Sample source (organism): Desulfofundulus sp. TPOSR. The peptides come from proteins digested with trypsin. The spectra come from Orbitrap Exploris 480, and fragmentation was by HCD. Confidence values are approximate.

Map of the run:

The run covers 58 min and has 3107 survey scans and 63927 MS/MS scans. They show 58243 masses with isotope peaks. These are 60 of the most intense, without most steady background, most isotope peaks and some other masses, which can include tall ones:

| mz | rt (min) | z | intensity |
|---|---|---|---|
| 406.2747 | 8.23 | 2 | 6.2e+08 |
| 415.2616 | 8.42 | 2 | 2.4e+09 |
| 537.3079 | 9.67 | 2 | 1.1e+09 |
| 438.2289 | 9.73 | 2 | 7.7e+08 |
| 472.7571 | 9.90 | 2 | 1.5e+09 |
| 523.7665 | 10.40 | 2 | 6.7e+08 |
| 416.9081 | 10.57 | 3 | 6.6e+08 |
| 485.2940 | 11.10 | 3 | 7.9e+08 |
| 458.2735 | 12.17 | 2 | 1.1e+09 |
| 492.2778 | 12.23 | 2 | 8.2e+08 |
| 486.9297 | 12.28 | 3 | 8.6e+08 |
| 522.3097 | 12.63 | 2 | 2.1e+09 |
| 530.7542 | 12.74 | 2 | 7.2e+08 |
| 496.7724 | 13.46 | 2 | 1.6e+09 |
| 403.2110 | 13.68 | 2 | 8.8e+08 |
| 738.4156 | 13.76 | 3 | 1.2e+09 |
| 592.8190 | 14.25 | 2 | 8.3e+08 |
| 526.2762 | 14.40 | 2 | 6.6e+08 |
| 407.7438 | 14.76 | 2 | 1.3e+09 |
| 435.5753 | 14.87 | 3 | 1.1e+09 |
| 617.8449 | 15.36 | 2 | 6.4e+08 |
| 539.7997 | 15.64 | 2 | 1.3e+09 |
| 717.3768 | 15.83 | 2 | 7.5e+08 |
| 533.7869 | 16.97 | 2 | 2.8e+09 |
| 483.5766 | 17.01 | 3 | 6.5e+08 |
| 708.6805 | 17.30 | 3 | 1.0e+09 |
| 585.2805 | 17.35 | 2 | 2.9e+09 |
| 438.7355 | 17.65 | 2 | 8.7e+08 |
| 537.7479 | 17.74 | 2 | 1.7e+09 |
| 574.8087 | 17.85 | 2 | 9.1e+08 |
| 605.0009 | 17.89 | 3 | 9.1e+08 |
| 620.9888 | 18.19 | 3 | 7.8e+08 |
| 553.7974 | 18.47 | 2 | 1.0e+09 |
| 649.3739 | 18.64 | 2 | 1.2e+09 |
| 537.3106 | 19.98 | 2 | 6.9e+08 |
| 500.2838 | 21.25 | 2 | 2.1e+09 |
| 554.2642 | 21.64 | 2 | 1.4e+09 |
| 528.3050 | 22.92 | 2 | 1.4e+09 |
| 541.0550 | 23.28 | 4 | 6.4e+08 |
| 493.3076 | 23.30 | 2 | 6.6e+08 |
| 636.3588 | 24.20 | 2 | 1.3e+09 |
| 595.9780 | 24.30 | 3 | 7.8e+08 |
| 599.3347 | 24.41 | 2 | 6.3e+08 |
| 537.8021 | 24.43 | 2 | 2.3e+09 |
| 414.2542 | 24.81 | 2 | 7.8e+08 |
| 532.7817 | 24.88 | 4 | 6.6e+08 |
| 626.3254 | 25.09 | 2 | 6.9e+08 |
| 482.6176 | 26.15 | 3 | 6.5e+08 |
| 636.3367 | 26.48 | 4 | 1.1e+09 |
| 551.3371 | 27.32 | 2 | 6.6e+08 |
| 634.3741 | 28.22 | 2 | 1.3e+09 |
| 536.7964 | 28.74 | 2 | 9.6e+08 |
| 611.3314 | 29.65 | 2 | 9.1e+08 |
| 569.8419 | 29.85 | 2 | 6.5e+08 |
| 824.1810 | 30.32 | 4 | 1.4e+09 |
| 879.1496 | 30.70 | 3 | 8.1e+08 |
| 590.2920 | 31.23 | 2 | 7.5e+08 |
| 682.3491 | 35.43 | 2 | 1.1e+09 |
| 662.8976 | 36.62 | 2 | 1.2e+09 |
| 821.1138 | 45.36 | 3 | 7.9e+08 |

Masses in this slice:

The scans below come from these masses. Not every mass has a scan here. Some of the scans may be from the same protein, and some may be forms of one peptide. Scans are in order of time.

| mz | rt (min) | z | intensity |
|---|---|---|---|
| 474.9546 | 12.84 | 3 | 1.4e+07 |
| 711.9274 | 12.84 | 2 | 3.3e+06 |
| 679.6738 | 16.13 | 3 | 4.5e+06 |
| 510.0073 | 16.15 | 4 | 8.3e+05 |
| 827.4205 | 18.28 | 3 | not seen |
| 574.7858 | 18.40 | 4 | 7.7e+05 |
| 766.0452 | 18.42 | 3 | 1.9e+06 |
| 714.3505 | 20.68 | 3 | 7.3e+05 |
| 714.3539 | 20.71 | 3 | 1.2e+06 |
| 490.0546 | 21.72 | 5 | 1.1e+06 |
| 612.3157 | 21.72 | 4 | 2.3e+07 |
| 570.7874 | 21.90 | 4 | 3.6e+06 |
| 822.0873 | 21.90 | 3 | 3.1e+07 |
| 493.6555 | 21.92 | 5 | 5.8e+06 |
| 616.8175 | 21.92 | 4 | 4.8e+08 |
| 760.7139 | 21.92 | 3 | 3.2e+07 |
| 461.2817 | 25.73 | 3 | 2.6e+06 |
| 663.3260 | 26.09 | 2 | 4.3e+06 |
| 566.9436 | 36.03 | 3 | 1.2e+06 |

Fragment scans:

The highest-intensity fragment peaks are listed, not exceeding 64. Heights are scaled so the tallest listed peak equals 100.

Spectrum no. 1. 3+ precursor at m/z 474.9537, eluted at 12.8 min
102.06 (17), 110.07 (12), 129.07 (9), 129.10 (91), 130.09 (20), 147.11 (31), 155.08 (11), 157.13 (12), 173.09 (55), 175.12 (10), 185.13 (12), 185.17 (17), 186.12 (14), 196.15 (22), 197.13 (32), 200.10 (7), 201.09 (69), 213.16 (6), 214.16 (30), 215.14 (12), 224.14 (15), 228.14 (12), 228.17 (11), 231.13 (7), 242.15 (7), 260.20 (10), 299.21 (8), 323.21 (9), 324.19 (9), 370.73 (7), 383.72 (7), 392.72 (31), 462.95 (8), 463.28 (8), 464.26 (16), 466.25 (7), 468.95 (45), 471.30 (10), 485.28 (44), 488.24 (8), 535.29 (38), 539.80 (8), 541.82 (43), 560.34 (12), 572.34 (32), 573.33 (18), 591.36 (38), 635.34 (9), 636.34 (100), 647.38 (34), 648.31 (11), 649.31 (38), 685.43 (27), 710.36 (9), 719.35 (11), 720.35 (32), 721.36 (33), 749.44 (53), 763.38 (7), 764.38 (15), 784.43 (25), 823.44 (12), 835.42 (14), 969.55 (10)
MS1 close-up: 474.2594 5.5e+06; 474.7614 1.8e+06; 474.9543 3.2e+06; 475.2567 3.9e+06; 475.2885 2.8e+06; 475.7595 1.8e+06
Peak annotations:
mz,ion
147.11,y(1)
260.20,y(2)
560.34,y(6)
647.38,y(7)
324.19,y(7)^2
784.43,y(8)
392.72,y(8)^2
969.55,y(10)
485.28,y(10)^2
541.82,y(11)^2
591.36,y(12)^2
242.15,b(2)
129.10,y(1)-H2O
130.09,y(1)-NH3
383.72,y(8)-H2O^2
224.14,b(2)-H2O
323.21,b(3)-H2O
573.33,b(12)-H2O^2
214.16,a(2)
468.95,parent-H2O^3
299.21,internal-IGK
110.07,imm H
Interpretation: QIVIGKHSGTAALK (prob. 0.99)
From: Homocitrate synthase NifV (SAMN02745219_02409, A0A1M6IT90, Desulfofundulus thermosubterraneus)

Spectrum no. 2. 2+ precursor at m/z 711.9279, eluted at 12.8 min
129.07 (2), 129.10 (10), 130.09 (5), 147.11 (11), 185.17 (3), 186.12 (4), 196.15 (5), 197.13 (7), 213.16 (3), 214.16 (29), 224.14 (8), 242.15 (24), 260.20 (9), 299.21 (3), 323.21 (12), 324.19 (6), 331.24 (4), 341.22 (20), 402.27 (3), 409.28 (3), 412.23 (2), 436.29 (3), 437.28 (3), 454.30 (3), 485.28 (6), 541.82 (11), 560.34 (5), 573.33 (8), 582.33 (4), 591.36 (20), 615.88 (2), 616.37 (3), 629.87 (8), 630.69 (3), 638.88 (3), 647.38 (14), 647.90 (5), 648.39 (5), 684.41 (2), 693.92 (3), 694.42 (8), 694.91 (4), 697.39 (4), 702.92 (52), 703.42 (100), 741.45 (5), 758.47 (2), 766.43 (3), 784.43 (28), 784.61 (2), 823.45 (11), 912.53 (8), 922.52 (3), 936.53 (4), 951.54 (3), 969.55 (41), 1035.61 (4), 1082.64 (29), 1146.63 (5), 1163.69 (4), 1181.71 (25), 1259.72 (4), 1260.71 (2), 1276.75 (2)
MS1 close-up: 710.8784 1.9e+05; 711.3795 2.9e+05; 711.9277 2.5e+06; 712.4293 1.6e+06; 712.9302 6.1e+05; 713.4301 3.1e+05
Same neutral mass as scan 1, at another charge and at about the same time. The peaks in common include that scan's y(6), y(7), y(7)^2, y(8), y(10), y(10)^2, y(11)^2 and y(12)^2.
Peak annotations:
mz,ion
147.11,y(1)
260.20,y(2)
331.24,y(3)
402.27,y(4)
560.34,y(6)
647.38,y(7)
324.19,y(7)^2
784.43,y(8)
912.53,y(9)
969.55,y(10)
485.28,y(10)^2
1082.64,y(11)
541.82,y(11)^2
1181.71,y(12)
591.36,y(12)^2
647.90,y(13)^2
242.15,b(2)
341.22,b(3)
454.30,b(4)
582.33,b(12)^2
1276.75,b(13)
638.88,b(13)^2
129.10,y(1)-H2O
130.09,y(1)-NH3
766.43,y(8)-H2O
951.54,y(10)-H2O
1163.69,y(12)-H2O
224.14,b(2)-H2O
323.21,b(3)-H2O
436.29,b(4)-H2O
437.28,b(4)-NH3
758.47,b(7)-H2O
1146.63,b(12)-NH3
573.33,b(12)-H2O^2
1259.72,b(13)-NH3
629.87,b(13)-H2O^2
214.16,a(2)
702.92,parent-H2O^2
703.42,parent-NH3^2
185.17,internal-IV-CO
186.12,internal-GK
213.16,internal-IV
299.21,internal-IGK
Interpretation: QIVIGKHSGTAALK (prob. 0.99)
From: Homocitrate synthase NifV (SAMN02745219_02409, A0A1M6IT90, Desulfofundulus thermosubterraneus)

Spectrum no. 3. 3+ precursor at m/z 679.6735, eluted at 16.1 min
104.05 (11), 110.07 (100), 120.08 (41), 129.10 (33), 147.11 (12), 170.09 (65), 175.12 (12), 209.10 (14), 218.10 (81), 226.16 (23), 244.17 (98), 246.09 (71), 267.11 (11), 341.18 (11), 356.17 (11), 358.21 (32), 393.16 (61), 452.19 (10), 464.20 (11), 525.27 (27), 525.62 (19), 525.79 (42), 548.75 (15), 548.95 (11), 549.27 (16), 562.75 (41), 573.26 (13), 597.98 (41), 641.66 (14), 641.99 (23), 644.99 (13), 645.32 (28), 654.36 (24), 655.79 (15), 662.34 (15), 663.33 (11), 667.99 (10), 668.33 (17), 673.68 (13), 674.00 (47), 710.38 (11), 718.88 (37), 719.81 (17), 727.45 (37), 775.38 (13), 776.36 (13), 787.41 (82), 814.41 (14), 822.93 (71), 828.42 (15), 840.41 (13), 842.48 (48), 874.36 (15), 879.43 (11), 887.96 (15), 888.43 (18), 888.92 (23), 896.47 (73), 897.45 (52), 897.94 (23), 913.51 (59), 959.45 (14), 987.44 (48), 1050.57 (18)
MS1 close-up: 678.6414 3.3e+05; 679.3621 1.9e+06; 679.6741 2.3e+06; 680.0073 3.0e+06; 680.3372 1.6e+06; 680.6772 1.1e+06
Peak annotations:
mz,ion
147.11,y(1)
244.17,y(2)
358.21,y(3)
727.45,y(7)
842.48,y(8)
913.51,y(9)
1050.57,y(10)
525.79,y(10)^2
654.36,y(13)^2
718.88,y(14)^2
787.41,y(15)^2
822.93,y(16)^2
548.95,y(16)^3
896.47,y(17)^2
597.98,y(17)^3
641.66,y(18)^3
246.09,b(2)
393.16,b(3)
464.20,b(4)
987.44,b(9)
562.75,b(10)^2
655.79,b(12)^2
776.36,b(15)^2
840.41,b(16)^2
129.10,y(1)-H2O
226.16,y(2)-H2O
341.18,y(3)-NH3
814.41,y(16)-NH3^2
887.96,y(17)-NH3^2
888.92,b(17)-NH3^2
218.10,a(2)
674.00,parent-NH3^3
209.10,internal-AH
267.11,internal-HE
356.17,internal-FAH
104.05,imm M
110.07,imm H
120.08,imm F
641.99,y(18)^3 13C
Interpretation: NMFAHESGIHADGALKNPK (prob. 0.99)
From: Homocitrate synthase NifV (SAMN02745219_02409, A0A1M6IT90, Desulfofundulus thermosubterraneus)

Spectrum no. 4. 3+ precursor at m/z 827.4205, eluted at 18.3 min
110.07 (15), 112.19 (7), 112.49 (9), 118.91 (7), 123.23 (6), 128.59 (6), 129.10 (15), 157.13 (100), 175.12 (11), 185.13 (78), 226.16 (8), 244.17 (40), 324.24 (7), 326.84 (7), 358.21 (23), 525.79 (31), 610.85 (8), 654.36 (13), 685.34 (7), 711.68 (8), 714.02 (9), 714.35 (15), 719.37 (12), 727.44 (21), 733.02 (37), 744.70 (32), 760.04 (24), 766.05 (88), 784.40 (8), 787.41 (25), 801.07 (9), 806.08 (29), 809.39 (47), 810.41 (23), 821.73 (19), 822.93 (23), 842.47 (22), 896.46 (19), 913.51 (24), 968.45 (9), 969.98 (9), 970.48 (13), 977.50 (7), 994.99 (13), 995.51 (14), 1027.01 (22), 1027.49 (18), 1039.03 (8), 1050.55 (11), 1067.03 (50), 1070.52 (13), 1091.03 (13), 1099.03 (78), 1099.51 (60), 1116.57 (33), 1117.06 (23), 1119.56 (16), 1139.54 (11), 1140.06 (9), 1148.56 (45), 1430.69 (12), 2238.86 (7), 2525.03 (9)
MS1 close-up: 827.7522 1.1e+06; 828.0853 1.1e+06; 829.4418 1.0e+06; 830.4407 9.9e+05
Compared with scan 3, the neutral mass is about 443.24 Da heavier. The peaks in common include scan 3's y(7), y(8), y(9), y(10)^2, y(13)^2, y(15)^2, y(16)^2 and y(17)^2. Moved by the same mass: that scan's b(9) to 1430.69 (b(14) here).
Peak annotations:
mz,ion
244.17,y(2)
358.21,y(3)
727.44,y(7)
842.47,y(8)
913.51,y(9)
525.79,y(10)^2
610.85,y(12)^2
654.36,y(13)^2
787.41,y(15)^2
822.93,y(16)^2
896.46,y(17)^2
969.98,y(18)^2
1027.01,y(19)^2
1070.52,y(20)^2
1099.03,y(21)^2
733.02,y(21)^3
1148.56,y(22)^2
766.05,y(22)^3
185.13,b(2)
1430.69,b(14)
129.10,y(1)-H2O
226.16,y(2)-H2O
1067.03,y(21)-CH4SO^2
1116.57,y(22)-CH4SO^2
1139.54,y(22)-H2O^2
1140.06,y(22)-NH3^2
157.13,a(2)
806.08,parent-CH4SO^3
821.73,parent-NH3^3
110.07,imm H
970.48,y(18)^2 13C
Interpretation: AIVGSNM(+15.99)FAHESGIHADGALKNPK (prob. 0.99)
From: Homocitrate synthase NifV (SAMN02745219_02409, A0A1M6IT90, Desulfofundulus thermosubterraneus)

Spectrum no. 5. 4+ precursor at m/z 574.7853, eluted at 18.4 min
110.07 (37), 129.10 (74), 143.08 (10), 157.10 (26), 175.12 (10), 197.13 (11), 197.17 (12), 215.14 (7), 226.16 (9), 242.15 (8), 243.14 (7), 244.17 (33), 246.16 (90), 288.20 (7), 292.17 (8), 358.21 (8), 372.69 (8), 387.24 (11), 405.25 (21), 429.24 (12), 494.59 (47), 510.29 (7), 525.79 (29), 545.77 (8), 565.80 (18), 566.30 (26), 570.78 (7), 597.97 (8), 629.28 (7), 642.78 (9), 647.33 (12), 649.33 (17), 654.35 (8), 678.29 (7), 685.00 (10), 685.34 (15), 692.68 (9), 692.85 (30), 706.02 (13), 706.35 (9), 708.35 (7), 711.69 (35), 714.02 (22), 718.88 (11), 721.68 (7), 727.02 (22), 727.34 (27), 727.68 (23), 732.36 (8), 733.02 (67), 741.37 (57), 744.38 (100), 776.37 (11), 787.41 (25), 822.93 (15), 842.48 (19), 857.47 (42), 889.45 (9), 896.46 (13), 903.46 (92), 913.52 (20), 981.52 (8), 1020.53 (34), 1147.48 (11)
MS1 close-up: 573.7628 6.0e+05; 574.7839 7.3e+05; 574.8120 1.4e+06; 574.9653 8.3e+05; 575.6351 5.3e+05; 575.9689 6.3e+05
Against scan 4, the neutral mass is about 184.13 Da lighter. Shared peaks include that scan's y(8), y(9), y(10)^2, y(13)^2, y(15)^2, y(16)^2, y(17)^2 and y(21)^3.
Peak annotations:
mz,ion
244.17,y(2)
358.21,y(3)
842.48,y(8)
913.52,y(9)
525.79,y(10)^2
654.35,y(13)^2
718.88,y(14)^2
787.41,y(15)^2
822.93,y(16)^2
896.46,y(17)^2
597.97,y(17)^3
714.02,y(20)^3
733.02,y(21)^3
157.10,b(2)
685.00,b(20)^3
226.16,y(2)-H2O
129.10,a(2)
242.15,internal-GAL
110.07,imm H
Interpretation: VGSNM(+15.99)FAHESGIHADGALKNPK (prob. 0.99)
From: Homocitrate synthase NifV (SAMN02745219_02409, A0A1M6IT90, Desulfofundulus thermosubterraneus)

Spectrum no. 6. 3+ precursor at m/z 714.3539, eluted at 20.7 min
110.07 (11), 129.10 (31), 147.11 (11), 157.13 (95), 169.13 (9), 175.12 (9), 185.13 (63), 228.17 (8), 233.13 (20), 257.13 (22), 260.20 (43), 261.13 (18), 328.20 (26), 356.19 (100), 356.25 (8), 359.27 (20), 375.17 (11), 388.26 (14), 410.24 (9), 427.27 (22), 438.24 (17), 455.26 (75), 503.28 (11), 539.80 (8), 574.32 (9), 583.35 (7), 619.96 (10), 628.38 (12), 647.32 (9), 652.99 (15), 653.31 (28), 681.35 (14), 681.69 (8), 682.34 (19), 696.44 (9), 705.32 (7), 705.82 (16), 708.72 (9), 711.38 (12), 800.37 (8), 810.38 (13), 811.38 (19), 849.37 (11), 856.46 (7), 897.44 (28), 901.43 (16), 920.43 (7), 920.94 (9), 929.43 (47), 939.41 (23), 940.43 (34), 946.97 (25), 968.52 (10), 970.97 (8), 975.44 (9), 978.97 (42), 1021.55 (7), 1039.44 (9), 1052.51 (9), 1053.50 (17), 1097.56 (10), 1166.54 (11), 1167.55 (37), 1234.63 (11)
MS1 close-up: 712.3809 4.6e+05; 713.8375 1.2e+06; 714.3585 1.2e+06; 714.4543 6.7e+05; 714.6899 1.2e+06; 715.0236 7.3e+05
Against scan 4, this peptide measures about 339.20 Da lighter. Shared peaks include that scan's b(2). Moved by the same mass, divided by the ion's charge: scan 4's y(9) to 574.32 (y(6) here), y(10)^2 to 356.19 (y(7)^2 here), y(21)^2 to 929.43 (y(18)^2 here), y(21)^3 to 619.96 (y(18)^3 here), y(22)^2 to 978.97 (y(19)^2 here).
Peak annotations:
mz,ion
147.11,y(1)
260.20,y(2)
388.26,y(4)
503.28,y(5)
574.32,y(6)
711.38,y(7)
356.19,y(7)^2
968.52,y(10)
1097.56,y(11)
1234.63,y(12)
929.43,y(18)^2
619.96,y(18)^3
978.97,y(19)^2
185.13,b(2)
129.10,y(1)-H2O
897.44,y(18)-CH4SO^2
920.43,y(18)-H2O^2
946.97,y(19)-CH4SO^2
410.24,b(5)-H2O
811.38,b(16)-NH3^2
157.13,a(2)
110.07,imm H
Interpretation: AIVGSNM(+15.99)FAHESGIHADGALK (prob. 0.99)
From: Homocitrate synthase NifV (SAMN02745219_02409, A0A1M6IT90, Desulfofundulus thermosubterraneus)

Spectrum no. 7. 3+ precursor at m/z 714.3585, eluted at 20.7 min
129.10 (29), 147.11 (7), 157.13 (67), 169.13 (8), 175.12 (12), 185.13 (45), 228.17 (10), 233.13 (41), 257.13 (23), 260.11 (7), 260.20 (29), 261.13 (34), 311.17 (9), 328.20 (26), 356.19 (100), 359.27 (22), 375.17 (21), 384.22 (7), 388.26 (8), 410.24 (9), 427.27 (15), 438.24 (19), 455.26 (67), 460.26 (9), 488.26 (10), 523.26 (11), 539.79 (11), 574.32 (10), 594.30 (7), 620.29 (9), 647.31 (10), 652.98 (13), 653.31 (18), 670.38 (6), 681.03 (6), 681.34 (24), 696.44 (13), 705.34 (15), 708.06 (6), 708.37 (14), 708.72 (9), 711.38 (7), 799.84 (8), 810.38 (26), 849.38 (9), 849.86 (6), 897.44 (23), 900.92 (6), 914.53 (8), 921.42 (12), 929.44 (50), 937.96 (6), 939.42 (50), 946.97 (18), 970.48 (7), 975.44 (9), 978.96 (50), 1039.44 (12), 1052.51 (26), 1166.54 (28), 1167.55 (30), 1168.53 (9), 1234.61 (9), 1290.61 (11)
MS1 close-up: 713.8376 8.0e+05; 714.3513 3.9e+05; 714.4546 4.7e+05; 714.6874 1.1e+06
The same precursor as scan 6 and at about the same time. Recurring here: scan 6's y(2), y(4), y(6), y(7), y(7)^2, y(12), y(18)^2 and y(19)^2.
Peak annotations:
mz,ion
147.11,y(1)
260.20,y(2)
388.26,y(4)
574.32,y(6)
711.38,y(7)
356.19,y(7)^2
1234.61,y(12)
900.92,y(17)^2
929.44,y(18)^2
978.96,y(19)^2
652.98,y(19)^3
185.13,b(2)
129.10,y(1)-H2O
897.44,y(18)-CH4SO^2
946.97,y(19)-CH4SO^2
410.24,b(5)-H2O
157.13,a(2)
653.31,y(19)^3 13C
Interpretation: AIVGSNM(+15.99)FAHESGIHADGALK (prob. 0.90)
From: Homocitrate synthase NifV (SAMN02745219_02409, A0A1M6IT90, Desulfofundulus thermosubterraneus)

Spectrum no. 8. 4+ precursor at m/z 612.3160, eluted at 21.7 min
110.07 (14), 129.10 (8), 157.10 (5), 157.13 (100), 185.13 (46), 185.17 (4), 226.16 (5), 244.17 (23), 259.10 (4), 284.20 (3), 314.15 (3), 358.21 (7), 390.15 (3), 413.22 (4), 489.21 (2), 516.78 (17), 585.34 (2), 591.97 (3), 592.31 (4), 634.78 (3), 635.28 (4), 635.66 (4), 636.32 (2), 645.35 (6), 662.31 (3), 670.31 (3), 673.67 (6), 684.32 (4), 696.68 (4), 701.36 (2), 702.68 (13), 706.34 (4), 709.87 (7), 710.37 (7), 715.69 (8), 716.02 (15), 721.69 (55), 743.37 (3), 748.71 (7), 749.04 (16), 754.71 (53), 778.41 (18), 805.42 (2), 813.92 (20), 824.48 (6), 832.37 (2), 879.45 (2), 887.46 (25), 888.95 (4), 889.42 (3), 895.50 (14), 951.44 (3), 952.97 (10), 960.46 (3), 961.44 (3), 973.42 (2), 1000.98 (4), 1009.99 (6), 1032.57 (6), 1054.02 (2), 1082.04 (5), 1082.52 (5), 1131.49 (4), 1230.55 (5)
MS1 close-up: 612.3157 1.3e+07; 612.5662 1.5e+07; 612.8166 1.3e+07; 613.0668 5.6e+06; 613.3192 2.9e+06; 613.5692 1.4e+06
Compared with scan 4, the neutral mass is about 34.00 Da lighter. Recurring here: scan 4's b(2), y(2) and y(3). Moved by the same mass, divided by the ion's charge: that scan's y(18)^2 to 952.97, y(21)^3 to 721.69, y(22)^3 to 754.71.
Peak annotations:
mz,ion
244.17,y(2)
358.21,y(3)
895.50,y(9)
1032.57,y(10)
516.78,y(10)^2
645.35,y(13)^2
709.87,y(14)^2
778.41,y(15)^2
813.92,y(16)^2
887.46,y(17)^2
591.97,y(17)^3
952.97,y(18)^2
635.66,y(18)^3
673.67,y(19)^3
702.68,y(20)^3
721.69,y(21)^3
754.71,y(22)^3
185.13,b(2)
284.20,b(3)
129.10,y(1)-H2O
226.16,y(2)-H2O
701.36,y(14)-NH3^2
805.42,y(16)-NH3^2
157.13,a(2)
157.10,internal-VG
259.10,internal-GSN
390.15,internal-GSNM
110.07,imm H
592.31,y(17)^3 13C
710.37,y(14)^2 13C
Interpretation: AIVGSNMFAHESGIHAD(-18.01)GALKNPK (prob. 0.85) or anything else (prob. 0.15)
From: Homocitrate synthase NifV (SAMN02745219_02409, A0A1M6IT90, Desulfofundulus thermosubterraneus)

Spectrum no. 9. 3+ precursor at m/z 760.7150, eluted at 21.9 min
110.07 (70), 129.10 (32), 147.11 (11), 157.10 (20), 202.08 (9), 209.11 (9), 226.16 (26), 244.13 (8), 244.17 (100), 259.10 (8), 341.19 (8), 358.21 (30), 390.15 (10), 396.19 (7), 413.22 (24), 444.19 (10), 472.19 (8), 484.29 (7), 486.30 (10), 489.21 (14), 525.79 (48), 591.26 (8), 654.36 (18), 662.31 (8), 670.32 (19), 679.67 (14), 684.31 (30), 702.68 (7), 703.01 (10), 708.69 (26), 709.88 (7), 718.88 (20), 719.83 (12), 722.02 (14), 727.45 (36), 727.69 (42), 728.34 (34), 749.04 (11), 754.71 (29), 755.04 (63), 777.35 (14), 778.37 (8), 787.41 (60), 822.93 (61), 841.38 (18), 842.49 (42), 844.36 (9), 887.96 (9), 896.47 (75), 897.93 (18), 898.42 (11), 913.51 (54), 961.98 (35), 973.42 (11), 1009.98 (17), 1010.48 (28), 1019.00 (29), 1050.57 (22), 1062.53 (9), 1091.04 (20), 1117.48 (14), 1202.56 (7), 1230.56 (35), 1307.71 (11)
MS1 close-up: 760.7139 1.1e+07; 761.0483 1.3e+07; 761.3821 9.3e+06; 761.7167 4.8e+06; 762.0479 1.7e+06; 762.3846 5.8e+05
Compared with scan 5, the neutral mass is about 15.99 Da lighter. Shared peaks include scan 5's y(8), y(9), y(10)^2, y(13)^2, y(14)^2, y(15)^2, y(16)^2 and y(17)^2. Moved by the same mass, divided by the ion's charge: that scan's y(20)^3 to 708.69, y(21)^3 to 727.69.
Peak annotations:
mz,ion
147.11,y(1)
244.17,y(2)
358.21,y(3)
486.30,y(4)
727.45,y(7)
842.49,y(8)
913.51,y(9)
1050.57,y(10)
525.79,y(10)^2
1307.71,y(13)
654.36,y(13)^2
718.88,y(14)^2
787.41,y(15)^2
822.93,y(16)^2
896.47,y(17)^2
679.67,y(19)^3
1062.53,y(20)^2
708.69,y(20)^3
1091.04,y(21)^2
727.69,y(21)^3
157.10,b(2)
244.13,b(3)
489.21,b(5)
973.42,b(9)
1117.48,b(11)
1230.56,b(12)
684.31,b(13)^2
719.83,b(14)^2
777.35,b(15)^2
841.38,b(17)^2
1019.00,b(20)^2
226.16,y(2)-H2O
709.88,y(14)-H2O^2
887.96,y(17)-NH3^2
472.19,b(5)-NH3
1009.98,b(20)-H2O^2
1010.48,b(20)-NH3^2
129.10,a(2)
1202.56,a(12)
754.71,parent-H2O^3
755.04,parent-NH3^3
202.08,internal-SN
209.11,internal-AH
259.10,internal-GSN
390.15,internal-GSNM
110.07,imm H
Interpretation: VGSNMFAHESGIHADGALKNPK (prob. 0.99)
From: Homocitrate synthase NifV (SAMN02745219_02409, A0A1M6IT90, Desulfofundulus thermosubterraneus)

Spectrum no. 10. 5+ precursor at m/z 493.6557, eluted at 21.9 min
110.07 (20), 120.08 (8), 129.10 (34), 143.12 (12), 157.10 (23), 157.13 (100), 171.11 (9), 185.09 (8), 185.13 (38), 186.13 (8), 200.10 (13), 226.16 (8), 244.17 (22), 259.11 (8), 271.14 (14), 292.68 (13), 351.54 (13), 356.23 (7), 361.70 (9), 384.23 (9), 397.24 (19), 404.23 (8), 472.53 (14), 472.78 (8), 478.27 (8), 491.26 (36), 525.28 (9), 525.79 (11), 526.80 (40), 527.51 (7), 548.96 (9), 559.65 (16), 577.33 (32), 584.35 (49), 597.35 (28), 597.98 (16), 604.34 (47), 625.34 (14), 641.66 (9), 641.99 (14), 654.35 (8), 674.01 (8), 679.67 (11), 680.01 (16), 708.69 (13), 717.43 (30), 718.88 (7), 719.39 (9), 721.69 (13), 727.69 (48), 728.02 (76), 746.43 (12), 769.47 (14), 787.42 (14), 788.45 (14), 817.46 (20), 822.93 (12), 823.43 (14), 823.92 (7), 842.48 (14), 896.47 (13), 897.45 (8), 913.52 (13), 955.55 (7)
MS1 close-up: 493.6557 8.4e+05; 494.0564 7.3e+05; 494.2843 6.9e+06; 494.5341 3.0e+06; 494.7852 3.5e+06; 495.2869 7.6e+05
Compared with scan 4, the neutral mass is about 16.00 Da lighter. Shared peaks include scan 4's y(2), y(8), y(9), y(10)^2, y(13)^2, y(15)^2, y(16)^2 and y(17)^2. Shifted by that mass, divided by the ion's charge: scan 4's y(21)^3 to 727.69.
Peak annotations:
mz,ion
244.17,y(2)
842.48,y(8)
913.52,y(9)
525.79,y(10)^2
654.35,y(13)^2
718.88,y(14)^2
787.42,y(15)^2
525.28,y(15)^3
822.93,y(16)^2
548.96,y(16)^3
896.47,y(17)^2
597.98,y(17)^3
641.66,y(18)^3
679.67,y(19)^3
708.69,y(20)^3
727.69,y(21)^3
185.13,b(2)
129.10,y(1)-H2O
226.16,y(2)-H2O
157.13,a(2)
259.11,internal-GSN
356.23,internal-LKN
110.07,imm H
120.08,imm F
641.99,y(18)^3 13C
680.01,y(19)^3 13C
728.02,y(21)^3 13C
823.43,y(16)^2 13C
Interpretation: AIVGSNMFAHESGIHADGALKNPK (prob. 0.99)
From: Homocitrate synthase NifV (SAMN02745219_02409, A0A1M6IT90, Desulfofundulus thermosubterraneus)
Another precursor seems to contribute: GAAALLSAASR, 2+, precursor 494.28. Ions: b(3) 200.10, b(4) 271.14, b(5) 384.23, y(4) 404.23, y(5) 491.26, y(6) 604.34, y(7) 717.43

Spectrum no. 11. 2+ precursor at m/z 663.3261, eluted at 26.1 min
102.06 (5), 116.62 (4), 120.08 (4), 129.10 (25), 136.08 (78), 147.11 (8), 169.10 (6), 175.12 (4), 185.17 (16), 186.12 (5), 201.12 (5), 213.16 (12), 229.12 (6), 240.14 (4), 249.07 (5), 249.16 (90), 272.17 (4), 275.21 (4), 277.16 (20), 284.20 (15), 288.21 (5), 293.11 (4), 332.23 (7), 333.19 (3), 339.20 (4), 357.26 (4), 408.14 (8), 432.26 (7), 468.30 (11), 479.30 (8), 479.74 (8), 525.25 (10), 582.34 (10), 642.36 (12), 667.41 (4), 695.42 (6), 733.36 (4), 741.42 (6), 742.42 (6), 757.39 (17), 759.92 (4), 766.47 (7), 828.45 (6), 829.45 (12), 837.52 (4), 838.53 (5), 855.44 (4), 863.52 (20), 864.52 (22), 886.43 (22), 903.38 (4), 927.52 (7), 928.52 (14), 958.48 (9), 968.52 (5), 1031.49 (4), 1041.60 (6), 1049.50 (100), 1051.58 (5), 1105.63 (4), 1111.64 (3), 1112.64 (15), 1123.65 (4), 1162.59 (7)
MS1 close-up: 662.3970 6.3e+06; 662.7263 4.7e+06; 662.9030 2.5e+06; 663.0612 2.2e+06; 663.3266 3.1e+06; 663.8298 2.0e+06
Peak annotations:
mz,ion
147.11,y(1)
275.21,y(2)
332.23,y(3)
479.30,y(4)
642.36,y(5)
757.39,y(6)
886.43,y(7)
1049.50,y(8)
525.25,y(8)^2
1162.59,y(9)
277.16,b(2)
129.10,y(1)-H2O
1031.49,y(8)-H2O
249.16,a(2)
186.12,internal-GK
293.11,internal-YE
333.19,internal-FGK
408.14,internal-YED
102.06,imm E
120.08,imm F
136.08,imm Y
Interpretation: YIYEDYFGKK (prob. 0.99)
From: Homocitrate synthase NifV (SAMN02745219_02409, A0A1M6IT90, Desulfofundulus thermosubterraneus)

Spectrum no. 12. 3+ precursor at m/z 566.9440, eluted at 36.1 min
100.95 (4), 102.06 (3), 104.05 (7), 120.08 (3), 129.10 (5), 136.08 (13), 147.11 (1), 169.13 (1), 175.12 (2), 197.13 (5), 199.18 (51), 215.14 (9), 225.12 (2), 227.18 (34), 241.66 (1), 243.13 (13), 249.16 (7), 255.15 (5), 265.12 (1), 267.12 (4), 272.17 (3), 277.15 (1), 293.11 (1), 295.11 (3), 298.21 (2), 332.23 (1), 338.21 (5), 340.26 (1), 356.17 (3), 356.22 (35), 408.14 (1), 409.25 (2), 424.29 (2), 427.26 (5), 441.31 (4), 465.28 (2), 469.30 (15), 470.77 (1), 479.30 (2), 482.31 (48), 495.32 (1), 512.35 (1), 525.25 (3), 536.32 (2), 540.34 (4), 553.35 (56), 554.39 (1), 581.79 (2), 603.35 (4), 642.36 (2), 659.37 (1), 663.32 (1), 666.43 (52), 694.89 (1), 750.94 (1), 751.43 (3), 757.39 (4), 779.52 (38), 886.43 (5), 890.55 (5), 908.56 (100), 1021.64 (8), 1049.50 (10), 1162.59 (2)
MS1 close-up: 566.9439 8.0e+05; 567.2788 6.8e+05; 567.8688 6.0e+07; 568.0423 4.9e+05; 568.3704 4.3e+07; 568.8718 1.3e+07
Against scan 11, the neutral mass is about 373.17 Da heavier. Recurring here: scan 11's y(3), y(4), y(5), y(6), y(7), y(8), y(8)^2 and y(9).
Peak annotations:
mz,ion
147.11,y(1)
332.23,y(3)
479.30,y(4)
642.36,y(5)
757.39,y(6)
886.43,y(7)
1049.50,y(8)
525.25,y(8)^2
1162.59,y(9)
581.79,y(9)^2
663.32,y(10)^2
243.13,b(2)
129.10,y(1)-H2O
225.12,b(2)-H2O
356.17,b(3)-H2O
102.06,a(1)
215.14,a(2)
104.05,imm M
120.08,imm F
136.08,imm Y
Interpretation: ELMYIYEDYFGKK (prob. 0.90)
From: Homocitrate synthase NifV (SAMN02745219_02409, A0A1M6IT90, Desulfofundulus thermosubterraneus)

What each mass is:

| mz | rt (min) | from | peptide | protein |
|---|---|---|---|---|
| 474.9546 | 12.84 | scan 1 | QIVIGKHSGTAALK | Homocitrate synthase NifV (A0A1M6IT90) |
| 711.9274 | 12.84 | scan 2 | QIVIGKHSGTAALK | Homocitrate synthase NifV (A0A1M6IT90) |
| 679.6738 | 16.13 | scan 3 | NMFAHESGIHADGALKNPK | Homocitrate synthase NifV (A0A1M6IT90) |
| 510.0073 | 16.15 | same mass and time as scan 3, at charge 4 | NMFAHESGIHADGALKNPK | Homocitrate synthase NifV (A0A1M6IT90) |
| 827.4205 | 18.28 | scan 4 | AIVGSNM(+15.99)FAHESGIHADGALKNPK | Homocitrate synthase NifV (A0A1M6IT90) |
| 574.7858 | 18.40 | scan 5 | VGSNM(+15.99)FAHESGIHADGALKNPK | Homocitrate synthase NifV (A0A1M6IT90) |
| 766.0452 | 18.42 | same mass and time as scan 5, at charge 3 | VGSNM(+15.99)FAHESGIHADGALKNPK | Homocitrate synthase NifV (A0A1M6IT90) |
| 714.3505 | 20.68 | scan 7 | AIVGSNM(+15.99)FAHESGIHADGALK | Homocitrate synthase NifV (A0A1M6IT90) |
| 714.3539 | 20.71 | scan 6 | AIVGSNM(+15.99)FAHESGIHADGALK | Homocitrate synthase NifV (A0A1M6IT90) |
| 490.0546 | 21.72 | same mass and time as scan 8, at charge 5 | AIVGSNMFAHESGIHAD(-18.01)GALKNPK | Homocitrate synthase NifV (A0A1M6IT90) |
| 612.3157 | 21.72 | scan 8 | AIVGSNMFAHESGIHAD(-18.01)GALKNPK | Homocitrate synthase NifV (A0A1M6IT90) |
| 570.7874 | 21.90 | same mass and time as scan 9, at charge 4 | VGSNMFAHESGIHADGALKNPK | Homocitrate synthase NifV (A0A1M6IT90) |
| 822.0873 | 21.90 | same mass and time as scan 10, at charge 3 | AIVGSNMFAHESGIHADGALKNPK | Homocitrate synthase NifV (A0A1M6IT90) |
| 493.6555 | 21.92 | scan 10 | AIVGSNMFAHESGIHADGALKNPK | Homocitrate synthase NifV (A0A1M6IT90) |
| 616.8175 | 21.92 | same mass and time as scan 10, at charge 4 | AIVGSNMFAHESGIHADGALKNPK | Homocitrate synthase NifV (A0A1M6IT90) |
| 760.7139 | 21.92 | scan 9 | VGSNMFAHESGIHADGALKNPK | Homocitrate synthase NifV (A0A1M6IT90) |
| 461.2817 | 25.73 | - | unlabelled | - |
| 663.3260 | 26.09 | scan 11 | YIYEDYFGKK | Homocitrate synthase NifV (A0A1M6IT90) |
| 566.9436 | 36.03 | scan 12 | ELMYIYEDYFGKK | Homocitrate synthase NifV (A0A1M6IT90) |

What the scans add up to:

- Scans 1, 2, 3, 4, 5, 6, 7, 8, 9, 10, 11 and 12: 7 peptides of Homocitrate synthase NifV (SAMN02745219_02409, A0A1M6IT90, Desulfofundulus thermosubterraneus). These scans cover residues 288-311, 326-339 and 376-388 of its 388 residues.